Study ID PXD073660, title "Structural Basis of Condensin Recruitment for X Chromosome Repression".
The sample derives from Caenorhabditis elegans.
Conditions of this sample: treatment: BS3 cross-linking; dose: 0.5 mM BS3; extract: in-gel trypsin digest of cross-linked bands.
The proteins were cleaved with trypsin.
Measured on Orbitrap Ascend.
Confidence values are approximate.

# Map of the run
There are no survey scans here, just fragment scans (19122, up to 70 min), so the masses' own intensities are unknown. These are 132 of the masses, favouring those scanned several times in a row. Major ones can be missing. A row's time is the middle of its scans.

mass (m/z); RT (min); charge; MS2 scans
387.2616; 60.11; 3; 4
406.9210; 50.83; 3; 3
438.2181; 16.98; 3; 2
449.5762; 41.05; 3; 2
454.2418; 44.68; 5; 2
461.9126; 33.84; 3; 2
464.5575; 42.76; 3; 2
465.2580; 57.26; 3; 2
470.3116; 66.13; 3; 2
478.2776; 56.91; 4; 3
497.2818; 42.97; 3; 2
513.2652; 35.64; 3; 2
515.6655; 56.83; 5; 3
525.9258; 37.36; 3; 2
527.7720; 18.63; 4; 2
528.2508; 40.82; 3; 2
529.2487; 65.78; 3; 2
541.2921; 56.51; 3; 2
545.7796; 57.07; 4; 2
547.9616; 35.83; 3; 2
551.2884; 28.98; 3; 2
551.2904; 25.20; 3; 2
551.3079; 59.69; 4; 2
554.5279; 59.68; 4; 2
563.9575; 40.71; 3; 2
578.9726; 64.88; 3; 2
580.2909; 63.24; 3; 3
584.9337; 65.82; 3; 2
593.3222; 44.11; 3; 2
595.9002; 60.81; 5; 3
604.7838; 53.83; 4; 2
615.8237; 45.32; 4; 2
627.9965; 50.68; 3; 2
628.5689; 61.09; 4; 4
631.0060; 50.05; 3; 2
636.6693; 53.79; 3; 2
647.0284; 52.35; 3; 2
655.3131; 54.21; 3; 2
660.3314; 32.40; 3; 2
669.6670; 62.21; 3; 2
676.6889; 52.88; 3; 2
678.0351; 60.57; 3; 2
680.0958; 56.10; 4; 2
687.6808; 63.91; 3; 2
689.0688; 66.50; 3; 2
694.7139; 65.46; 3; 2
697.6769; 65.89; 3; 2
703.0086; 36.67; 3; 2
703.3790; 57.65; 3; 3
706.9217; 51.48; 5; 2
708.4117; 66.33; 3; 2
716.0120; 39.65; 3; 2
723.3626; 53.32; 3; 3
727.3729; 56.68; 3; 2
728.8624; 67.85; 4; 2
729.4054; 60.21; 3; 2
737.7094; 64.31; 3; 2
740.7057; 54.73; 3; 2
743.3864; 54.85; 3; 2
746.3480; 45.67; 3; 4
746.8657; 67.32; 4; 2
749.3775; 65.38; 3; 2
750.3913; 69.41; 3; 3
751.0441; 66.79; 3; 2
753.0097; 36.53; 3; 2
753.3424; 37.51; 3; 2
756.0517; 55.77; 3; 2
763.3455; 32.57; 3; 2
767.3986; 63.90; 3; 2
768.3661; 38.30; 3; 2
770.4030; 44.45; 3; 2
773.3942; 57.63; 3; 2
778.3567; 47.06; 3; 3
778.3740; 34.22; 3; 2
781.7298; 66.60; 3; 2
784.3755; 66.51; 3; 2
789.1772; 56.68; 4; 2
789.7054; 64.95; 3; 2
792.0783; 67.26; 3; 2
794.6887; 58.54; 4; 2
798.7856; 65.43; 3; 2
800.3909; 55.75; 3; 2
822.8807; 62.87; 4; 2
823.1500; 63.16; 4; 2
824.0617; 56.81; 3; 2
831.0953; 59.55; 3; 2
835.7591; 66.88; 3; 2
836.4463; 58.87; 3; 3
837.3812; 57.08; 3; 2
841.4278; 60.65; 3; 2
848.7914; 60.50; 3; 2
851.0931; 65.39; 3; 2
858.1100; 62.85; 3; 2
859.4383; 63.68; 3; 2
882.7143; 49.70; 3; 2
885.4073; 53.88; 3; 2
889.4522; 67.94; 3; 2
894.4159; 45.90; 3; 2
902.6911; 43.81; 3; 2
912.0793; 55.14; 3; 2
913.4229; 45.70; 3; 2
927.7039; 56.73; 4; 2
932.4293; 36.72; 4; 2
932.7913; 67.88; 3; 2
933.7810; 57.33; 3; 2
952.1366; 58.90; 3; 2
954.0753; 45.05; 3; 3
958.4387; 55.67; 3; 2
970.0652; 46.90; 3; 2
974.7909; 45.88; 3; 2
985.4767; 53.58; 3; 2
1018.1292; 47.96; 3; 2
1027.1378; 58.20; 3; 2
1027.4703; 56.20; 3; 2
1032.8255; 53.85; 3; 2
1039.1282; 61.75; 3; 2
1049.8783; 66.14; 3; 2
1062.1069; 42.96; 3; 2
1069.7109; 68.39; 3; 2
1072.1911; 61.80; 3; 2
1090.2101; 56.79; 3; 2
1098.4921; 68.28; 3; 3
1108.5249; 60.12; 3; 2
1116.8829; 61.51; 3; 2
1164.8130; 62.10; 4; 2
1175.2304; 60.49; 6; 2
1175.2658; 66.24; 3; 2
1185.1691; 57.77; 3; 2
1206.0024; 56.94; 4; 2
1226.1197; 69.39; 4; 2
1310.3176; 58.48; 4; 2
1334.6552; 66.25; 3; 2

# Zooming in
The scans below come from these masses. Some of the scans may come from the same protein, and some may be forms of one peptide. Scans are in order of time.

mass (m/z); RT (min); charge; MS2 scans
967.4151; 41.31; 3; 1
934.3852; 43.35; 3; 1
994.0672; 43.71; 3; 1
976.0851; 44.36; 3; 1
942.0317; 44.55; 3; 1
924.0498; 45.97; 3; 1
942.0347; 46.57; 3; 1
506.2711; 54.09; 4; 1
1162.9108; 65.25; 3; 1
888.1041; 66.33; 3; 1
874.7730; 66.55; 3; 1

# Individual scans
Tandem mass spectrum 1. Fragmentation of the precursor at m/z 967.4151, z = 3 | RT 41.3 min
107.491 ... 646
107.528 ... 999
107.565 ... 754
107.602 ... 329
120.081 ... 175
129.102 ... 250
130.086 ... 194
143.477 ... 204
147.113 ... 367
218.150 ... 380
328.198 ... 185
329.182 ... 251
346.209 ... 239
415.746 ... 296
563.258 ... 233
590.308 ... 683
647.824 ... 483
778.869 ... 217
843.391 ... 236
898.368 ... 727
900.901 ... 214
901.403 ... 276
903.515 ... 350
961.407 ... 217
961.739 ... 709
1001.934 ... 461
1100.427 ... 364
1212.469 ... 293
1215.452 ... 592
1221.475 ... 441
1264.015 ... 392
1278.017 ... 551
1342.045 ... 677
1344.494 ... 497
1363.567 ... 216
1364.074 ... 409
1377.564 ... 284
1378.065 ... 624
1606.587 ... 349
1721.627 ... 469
Best match: RYGGEYGDSDDEFDDSFDRQSIQAK
Estimated probability: 99%
Source protein: Condensin complex subunit dpy-26 (dpy-26, G5EGE9)
Labelled peaks: 120.081 -> Imm-F | 129.102 -> y1-H2O | 130.086 -> y1-NH3 | 147.113 -> y1 | 218.150 -> y2 | 328.198 -> y3-H2O | 329.182 -> y3-NH3 | 346.209 -> y3 | 415.746 -> y7 2+ | 563.258 -> b5 | 590.308 -> y10 2+ | 647.824 -> y11 2+ | 778.869 -> y13 2+ | 843.391 -> y14 2+ | 898.368 -> b8 | 900.901 -> y15 2+ | 901.403 -> y15 2+ 13C | 961.407 -> precursor-H2O 3+ | 961.739 -> precursor-NH3 3+ | 1001.934 -> y17 2+ | 1100.427 -> b10 | 1212.469 -> b21-H2O 2+ | 1215.452 -> b11 | 1221.475 -> b21 2+ | 1278.017 -> b22 2+ | 1342.045 -> b23 2+ | 1344.494 -> b12 | 1363.567 -> y24-H2O 2+ | 1364.074 -> y24-H2O 2+ 13C | 1377.564 -> b24 2+ | 1378.065 -> b24 2+ 13C | 1606.587 -> b14 | 1721.627 -> b15

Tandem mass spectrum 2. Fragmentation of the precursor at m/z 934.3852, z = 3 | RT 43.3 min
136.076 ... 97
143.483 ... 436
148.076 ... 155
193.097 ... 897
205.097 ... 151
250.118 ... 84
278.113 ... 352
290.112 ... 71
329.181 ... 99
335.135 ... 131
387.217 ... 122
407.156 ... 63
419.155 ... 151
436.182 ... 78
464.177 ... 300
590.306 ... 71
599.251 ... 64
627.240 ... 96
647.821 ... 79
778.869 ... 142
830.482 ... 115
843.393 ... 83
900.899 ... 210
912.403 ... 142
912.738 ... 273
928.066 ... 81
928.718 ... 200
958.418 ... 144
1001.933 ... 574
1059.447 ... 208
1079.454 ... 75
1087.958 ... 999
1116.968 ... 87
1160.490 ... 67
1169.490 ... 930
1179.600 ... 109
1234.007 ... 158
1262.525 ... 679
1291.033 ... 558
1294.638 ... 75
Compared with scan 1, the neutral mass is about 99.09 Da lighter. The peaks in common include scan 1's y10 2+, y11 2+, y13 2+, y14 2+, y15 2+ and y17 2+. Moved by the same mass: that scan's b5 to 464.177 (b4 here).
Best match: (+57.02)-YGGEYGDSDDEFDDSFDRQSIQAK
Estimated probability: 80%
Source protein: Condensin complex subunit dpy-26 (dpy-26, G5EGE9), if the peptide is right
Labelled peaks: 136.076 -> Imm-Y | 193.097 -> a1 | 250.118 -> a2 | 278.113 -> b2 | 329.181 -> y3-NH3 | 335.135 -> b3 | 407.156 -> internal GGEY | 436.182 -> a4 | 464.177 -> b4 | 590.306 -> y10 2+ | 627.240 -> b5 | 647.821 -> y11 2+ | 778.869 -> y13 2+ | 830.482 -> y7 | 843.393 -> y14 2+ | 900.899 -> y15 2+ | 928.718 -> precursor-NH3 3+ | 958.418 -> y16 2+ | 1001.933 -> y17 2+ | 1059.447 -> y18 2+ | 1079.454 -> y19-NH3 2+ | 1087.958 -> y19 2+ | 1160.490 -> y20-H2O 2+ | 1169.490 -> y20 2+ | 1179.600 -> y10 | 1234.007 -> y21 2+ | 1262.525 -> y22 2+ | 1291.033 -> y23 2+ | 1294.638 -> y11

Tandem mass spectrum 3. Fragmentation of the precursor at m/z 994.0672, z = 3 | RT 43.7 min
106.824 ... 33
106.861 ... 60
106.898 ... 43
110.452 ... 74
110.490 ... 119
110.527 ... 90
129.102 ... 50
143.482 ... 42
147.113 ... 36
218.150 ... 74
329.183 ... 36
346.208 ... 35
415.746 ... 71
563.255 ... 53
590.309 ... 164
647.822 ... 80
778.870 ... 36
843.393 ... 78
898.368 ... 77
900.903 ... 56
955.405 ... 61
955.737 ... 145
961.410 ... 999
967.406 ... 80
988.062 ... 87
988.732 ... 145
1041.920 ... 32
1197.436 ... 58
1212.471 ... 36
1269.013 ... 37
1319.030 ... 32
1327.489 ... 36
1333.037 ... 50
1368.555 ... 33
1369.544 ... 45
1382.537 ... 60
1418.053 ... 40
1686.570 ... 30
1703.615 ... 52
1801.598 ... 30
Against scan 1, the neutral mass is about 79.96 Da heavier. The peaks in common include scan 1's y2, y3, y7 2+, y10 2+, y11 2+, y13 2+, y14 2+ and y15 2+. Shifted by that mass, divided by the ion's charge: that scan's b14 to 1686.570, b15 to 1801.598, y17 2+ to 1041.920.
Best match: RYGGEYGDS(+79.97)DDEFDDSFDRQSIQAK
Estimated probability: 98%
Source protein: Condensin complex subunit dpy-26 (dpy-26, G5EGE9)
Labelled peaks: 129.102 -> y1-H2O | 147.113 -> y1 | 218.150 -> y2 | 329.183 -> y3-NH3 | 346.208 -> y3 | 415.746 -> y7 2+ | 563.255 -> b5 | 590.309 -> y10 2+ | 647.822 -> y11 2+ | 778.870 -> y13 2+ | 843.393 -> y14 2+ | 898.368 -> b8 | 900.903 -> y15 2+ | 961.410 -> precursor-H3PO4 3+ | 988.062 -> precursor-H2O 3+ | 1041.920 -> y17 2+ | 1197.436 -> b11-H3PO4 | 1212.471 -> b21-H3PO4 2+ | 1269.013 -> b22-H3PO4 2+ | 1333.037 -> b23-H3PO4 2+ | 1368.555 -> b24-H3PO4 2+ | 1686.570 -> b14 | 1703.615 -> b15-H3PO4 | 1801.598 -> b15

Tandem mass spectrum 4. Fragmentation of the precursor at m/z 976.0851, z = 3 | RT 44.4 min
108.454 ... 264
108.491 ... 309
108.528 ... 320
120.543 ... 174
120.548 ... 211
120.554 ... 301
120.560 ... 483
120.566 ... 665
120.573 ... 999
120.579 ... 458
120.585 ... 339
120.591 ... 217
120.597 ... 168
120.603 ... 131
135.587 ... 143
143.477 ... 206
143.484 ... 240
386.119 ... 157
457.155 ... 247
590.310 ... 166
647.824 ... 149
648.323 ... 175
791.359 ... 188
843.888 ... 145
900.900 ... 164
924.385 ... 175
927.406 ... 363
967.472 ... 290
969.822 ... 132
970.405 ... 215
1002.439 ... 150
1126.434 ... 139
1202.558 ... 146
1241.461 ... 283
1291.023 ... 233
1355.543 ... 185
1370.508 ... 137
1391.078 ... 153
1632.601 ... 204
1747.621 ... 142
Best match: unidentified

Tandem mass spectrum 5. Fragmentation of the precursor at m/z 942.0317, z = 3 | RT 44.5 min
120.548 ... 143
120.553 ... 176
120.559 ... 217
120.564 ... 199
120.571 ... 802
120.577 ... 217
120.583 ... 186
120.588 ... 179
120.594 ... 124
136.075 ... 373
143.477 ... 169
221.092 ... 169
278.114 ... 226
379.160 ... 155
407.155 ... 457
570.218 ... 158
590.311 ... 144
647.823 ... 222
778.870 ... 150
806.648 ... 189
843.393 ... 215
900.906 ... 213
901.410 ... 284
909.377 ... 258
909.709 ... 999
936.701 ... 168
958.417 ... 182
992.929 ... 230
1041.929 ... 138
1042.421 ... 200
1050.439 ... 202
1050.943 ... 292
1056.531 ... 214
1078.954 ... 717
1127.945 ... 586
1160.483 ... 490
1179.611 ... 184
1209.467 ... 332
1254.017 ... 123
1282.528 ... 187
Relative to scan 3, the neutral mass is about 156.11 Da lighter. The peaks in common include scan 3's y10 2+, y11 2+, y13 2+, y14 2+, y15 2+ and y17 2+. Shifted by that mass: scan 3's b5 to 407.155 (b4 here).
Best match: YGGEYGDS(+79.97)DDEFDDSFDRQSIQAK
Estimated probability: 99%
Source protein: Condensin complex subunit dpy-26 (dpy-26, G5EGE9)
Labelled peaks: 136.075 -> Imm-Y | 221.092 -> b2 | 278.114 -> b3 | 379.160 -> a4 | 407.155 -> b4 | 570.218 -> b5 | 590.311 -> y10 2+ | 647.823 -> y11 2+ | 778.870 -> y13 2+ | 843.393 -> y14 2+ | 900.906 -> y15 2+ | 901.410 -> y15 2+ 13C | 909.377 -> precursor-H3PO4 3+ | 958.417 -> y16 2+ | 992.929 -> y17-H3PO4 2+ | 1041.929 -> y17 2+ | 1050.439 -> y18-H3PO4 2+ | 1050.943 -> y18-H3PO4 2+ 13C | 1078.954 -> y19-H3PO4 2+ | 1127.945 -> y19 2+ | 1160.483 -> y20-H3PO4 2+ | 1179.611 -> y10 | 1209.467 -> y20 2+

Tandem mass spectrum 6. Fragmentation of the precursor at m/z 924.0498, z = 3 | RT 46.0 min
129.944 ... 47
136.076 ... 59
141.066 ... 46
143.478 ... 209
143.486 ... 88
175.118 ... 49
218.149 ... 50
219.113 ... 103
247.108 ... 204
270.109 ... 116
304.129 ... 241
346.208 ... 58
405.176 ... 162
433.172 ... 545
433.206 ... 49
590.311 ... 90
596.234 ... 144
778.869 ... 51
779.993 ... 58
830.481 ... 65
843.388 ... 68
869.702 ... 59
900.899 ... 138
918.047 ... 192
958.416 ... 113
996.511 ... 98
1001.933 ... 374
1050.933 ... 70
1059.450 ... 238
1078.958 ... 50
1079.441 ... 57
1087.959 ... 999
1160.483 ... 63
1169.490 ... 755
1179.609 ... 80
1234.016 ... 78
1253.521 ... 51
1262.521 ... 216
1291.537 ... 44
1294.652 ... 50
Relative to scan 5, this peptide measures about 53.95 Da lighter. The peaks in common include that scan's y10, y10 2+, y13 2+, y14 2+, y15 2+ and y16 2+.
Best match: (+26.02)-YGGEYGDSDDEFDDSFDRQSIQAK
Estimated probability: 90%
Source protein: Condensin complex subunit dpy-26 (dpy-26, G5EGE9)
Labelled peaks: 136.076 -> Imm-Y | 218.149 -> y2 | 219.113 -> a2 | 247.108 -> b2 | 304.129 -> b3 | 346.208 -> y3 | 405.176 -> a4 | 433.172 -> b4 | 590.311 -> y10 2+ | 596.234 -> b5 | 778.869 -> y13 2+ | 830.481 -> y7 | 843.388 -> y14 2+ | 900.899 -> y15 2+ | 918.047 -> precursor-H2O 3+ | 958.416 -> y16 2+ | 1001.933 -> y17 2+ | 1050.933 -> y18-NH3 2+ | 1059.450 -> y18 2+ | 1078.958 -> y19-H2O 2+ | 1079.441 -> y19-NH3 2+ | 1087.959 -> y19 2+ | 1160.483 -> y20-H2O 2+ | 1169.490 -> y20 2+ | 1179.609 -> y10 | 1234.016 -> y21 2+ | 1253.521 -> y22-H2O 2+ | 1262.521 -> y22 2+

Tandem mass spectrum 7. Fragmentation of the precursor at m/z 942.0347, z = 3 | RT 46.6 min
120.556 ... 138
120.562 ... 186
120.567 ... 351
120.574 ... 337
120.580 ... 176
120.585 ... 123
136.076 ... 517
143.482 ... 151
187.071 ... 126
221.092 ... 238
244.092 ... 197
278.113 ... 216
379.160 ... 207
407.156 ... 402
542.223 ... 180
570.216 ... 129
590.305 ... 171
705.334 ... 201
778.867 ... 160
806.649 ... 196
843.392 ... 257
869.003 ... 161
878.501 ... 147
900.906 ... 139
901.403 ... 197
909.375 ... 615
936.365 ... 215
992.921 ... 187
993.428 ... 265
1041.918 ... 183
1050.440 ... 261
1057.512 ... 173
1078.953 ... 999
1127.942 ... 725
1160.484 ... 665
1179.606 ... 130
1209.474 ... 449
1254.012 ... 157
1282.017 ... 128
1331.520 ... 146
The same precursor as scan 5, but 2 min later. Recurring here: scan 5's y10, y10 2+, y13 2+, y14 2+, y15 2+, y17 2+, y19 2+ and y20 2+.
Best match: YGGEYGDS(+79.97)DDEFDDSFDRQSIQAK
Estimated probability: 98%
Source protein: Condensin complex subunit dpy-26 (dpy-26, G5EGE9)
Labelled peaks: 136.076 -> Imm-Y | 187.071 -> internal GE | 221.092 -> b2 | 244.092 -> internal GGE | 278.113 -> b3 | 379.160 -> a4 | 407.156 -> b4 | 542.223 -> a5 | 570.216 -> b5 | 590.305 -> y10 2+ | 705.334 -> y12 2+ | 778.867 -> y13 2+ | 843.392 -> y14 2+ | 900.906 -> y15 2+ | 901.403 -> y15 2+ 13C | 909.375 -> precursor-H3PO4 3+ | 936.365 -> precursor-NH3 3+ | 992.921 -> y17-H3PO4 2+ | 993.428 -> y17-H3PO4 2+ 13C | 1041.918 -> y17 2+ | 1050.440 -> y18-H3PO4 2+ | 1078.953 -> y19-H3PO4 2+ | 1127.942 -> y19 2+ | 1160.484 -> y20-H3PO4 2+ | 1179.606 -> y10 | 1209.474 -> y20 2+ | 1282.017 -> y23-H3PO4 2+

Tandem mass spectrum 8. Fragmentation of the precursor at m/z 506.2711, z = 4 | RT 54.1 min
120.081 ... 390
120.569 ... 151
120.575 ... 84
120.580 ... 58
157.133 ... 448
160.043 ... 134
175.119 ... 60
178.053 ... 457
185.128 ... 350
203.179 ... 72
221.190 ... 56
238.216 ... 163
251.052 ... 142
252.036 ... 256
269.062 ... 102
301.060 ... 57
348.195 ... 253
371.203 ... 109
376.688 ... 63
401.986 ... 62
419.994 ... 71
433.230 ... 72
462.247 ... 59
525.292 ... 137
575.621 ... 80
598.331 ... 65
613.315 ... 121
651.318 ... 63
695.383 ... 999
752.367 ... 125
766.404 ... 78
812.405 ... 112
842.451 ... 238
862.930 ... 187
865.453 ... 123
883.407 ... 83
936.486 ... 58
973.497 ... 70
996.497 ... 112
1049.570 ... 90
Best match: LALTASHINQMFPNIHSK
Estimated probability: 90%
Source protein: Condensin complex subunit dpy-26 (dpy-26, G5EGE9)
Labelled peaks: 120.081 -> Imm-F | 157.133 -> a2 | 185.128 -> b2 | 348.195 -> y6 2+ | 371.203 -> y3 | 462.247 -> internal PNIH | 525.292 -> b10 2+ | 575.621 -> y15 3+ | 598.331 -> y5 | 613.315 -> y16 3+ | 695.383 -> y6 | 812.405 -> y14 2+ | 842.451 -> y7 | 862.930 -> y15 2+ | 973.497 -> y8 | 1049.570 -> b10

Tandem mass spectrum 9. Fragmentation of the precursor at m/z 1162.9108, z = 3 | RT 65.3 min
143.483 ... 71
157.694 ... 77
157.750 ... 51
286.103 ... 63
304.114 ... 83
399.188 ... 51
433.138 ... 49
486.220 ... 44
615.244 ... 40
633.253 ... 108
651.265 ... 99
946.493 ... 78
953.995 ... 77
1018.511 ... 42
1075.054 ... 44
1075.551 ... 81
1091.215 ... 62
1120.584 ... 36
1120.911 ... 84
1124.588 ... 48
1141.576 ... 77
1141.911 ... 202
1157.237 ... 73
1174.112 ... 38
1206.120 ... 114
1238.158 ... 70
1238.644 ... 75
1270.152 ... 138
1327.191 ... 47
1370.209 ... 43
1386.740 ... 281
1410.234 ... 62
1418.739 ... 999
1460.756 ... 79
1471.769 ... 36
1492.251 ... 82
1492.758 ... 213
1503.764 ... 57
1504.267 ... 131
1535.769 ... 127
Best match: TDSLSM(+15.99)PSIQYVLEQLTSNQTLRM(+15.99)NNTTIR
Estimated probability: 90%
Source protein: Condensin complex subunit dpy-26 (dpy-26, G5EGE9)
Labelled peaks: 286.103 -> b3-H2O | 304.114 -> b3 | 399.188 -> b4-H2O | 486.220 -> b5-H2O | 633.253 -> b6-H2O | 651.265 -> b6 | 953.995 -> y16 2+ | 1018.511 -> y17 2+ | 1075.054 -> y18 2+ | 1075.551 -> y18 2+ 13C | 1124.588 -> y19 2+ | 1141.576 -> precursor-CH4SO 3+ | 1141.911 -> precursor-CH4SO 3+ 13C | 1157.237 -> precursor-NH3 3+ | 1206.120 -> y20 2+ | 1238.158 -> y21-CH4SO 2+ | 1270.152 -> y21 2+ | 1370.209 -> y23 2+ | 1386.740 -> y24-CH4SO 2+ | 1418.739 -> y24 2+ | 1492.251 -> y25 2+ | 1492.758 -> y25 2+ 13C | 1503.764 -> y26-CH4SO 2+ | 1504.267 -> y26-CH4SO 2+ 13C | 1535.769 -> y26 2+

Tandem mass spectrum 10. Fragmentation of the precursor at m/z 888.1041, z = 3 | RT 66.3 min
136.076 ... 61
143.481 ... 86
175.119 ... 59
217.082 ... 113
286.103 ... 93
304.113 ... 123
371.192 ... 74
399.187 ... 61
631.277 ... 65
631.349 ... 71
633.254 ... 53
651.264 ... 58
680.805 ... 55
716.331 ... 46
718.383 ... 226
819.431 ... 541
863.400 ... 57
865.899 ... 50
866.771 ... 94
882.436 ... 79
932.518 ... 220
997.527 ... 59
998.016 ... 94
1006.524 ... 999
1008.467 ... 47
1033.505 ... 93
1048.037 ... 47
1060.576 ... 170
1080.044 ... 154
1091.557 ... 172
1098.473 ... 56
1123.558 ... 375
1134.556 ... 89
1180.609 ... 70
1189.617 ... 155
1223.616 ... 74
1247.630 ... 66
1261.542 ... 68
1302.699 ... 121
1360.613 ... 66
Best match: unassigned

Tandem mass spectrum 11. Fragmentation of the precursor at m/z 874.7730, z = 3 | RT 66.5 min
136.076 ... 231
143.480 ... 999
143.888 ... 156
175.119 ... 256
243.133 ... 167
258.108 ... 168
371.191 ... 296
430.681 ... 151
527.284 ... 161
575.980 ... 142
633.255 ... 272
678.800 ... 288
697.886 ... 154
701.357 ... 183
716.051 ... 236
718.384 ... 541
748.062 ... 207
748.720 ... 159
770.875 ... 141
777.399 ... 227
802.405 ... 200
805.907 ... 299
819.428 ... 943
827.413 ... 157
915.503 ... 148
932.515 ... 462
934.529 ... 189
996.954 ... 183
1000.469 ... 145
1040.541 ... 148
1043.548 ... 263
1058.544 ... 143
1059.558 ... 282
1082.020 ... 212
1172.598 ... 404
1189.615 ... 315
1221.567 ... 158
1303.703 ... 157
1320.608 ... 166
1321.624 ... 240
Best match: T(-18.01)DSLSM(+15.99)PSIQYVLEQLTSNQTLR
Estimated probability: 10%
Competing matches: TDSLS(-18.01)M(+15.99)PSIQYVLEQLTSNQTLR (10%); TDS(-18.01)LSM(+15.99)PSIQYVLEQLTSNQTLR (5%); TDSLSM(+15.99)PS(-18.01)IQYVLEQLTSNQTLR (5%)
These differ only in where the modification sits.
Source protein: Condensin complex subunit dpy-26 (dpy-26, G5EGE9), if the peptide is right
Labelled peaks for the leading candidate: 136.076 -> Imm-Y | 175.119 -> y1 | 243.133 -> internal LE | 258.108 -> a3 | 371.191 -> internal LEQ | 633.255 -> b6 | 701.357 -> y6-NH3 | 718.384 -> y6 | 802.405 -> y7-NH3 | 819.428 -> y7 | 932.515 -> y8 | 1043.548 -> y9-NH3 | 1172.598 -> y10-NH3 | 1189.615 -> y10 | 1320.608 -> b12

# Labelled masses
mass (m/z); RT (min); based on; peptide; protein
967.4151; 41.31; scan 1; RYGGEYGDSDDEFDDSFDRQSIQAK; dpy-26
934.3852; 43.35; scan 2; (+57.02)-YGGEYGDSDDEFDDSFDRQSIQAK (uncertain); dpy-26, if the peptide is right
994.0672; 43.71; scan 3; RYGGEYGDS(+79.97)DDEFDDSFDRQSIQAK; dpy-26
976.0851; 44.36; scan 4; unassigned; -
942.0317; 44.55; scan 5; YGGEYGDS(+79.97)DDEFDDSFDRQSIQAK; dpy-26
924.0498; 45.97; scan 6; (+26.02)-YGGEYGDSDDEFDDSFDRQSIQAK; dpy-26
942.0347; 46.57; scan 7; YGGEYGDS(+79.97)DDEFDDSFDRQSIQAK; dpy-26
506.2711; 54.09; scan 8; LALTASHINQMFPNIHSK; dpy-26
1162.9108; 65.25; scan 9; TDSLSM(+15.99)PSIQYVLEQLTSNQTLRM(+15.99)NNTTIR; dpy-26
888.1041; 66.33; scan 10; unassigned; -
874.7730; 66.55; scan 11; T(-18.01)DSLSM(+15.99)PSIQYVLEQLTSNQTLR (only a guess); dpy-26, if the peptide is right

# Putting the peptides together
- Scans 1, 3, 5, 6, 7, 8 and 9: 4 peptides of Condensin complex subunit dpy-26 (dpy-26, G5EGE9). These scans cover residues 959-1001 and 1018-1047 of its 1263 residues. Scans 2 and 11 may belong here too.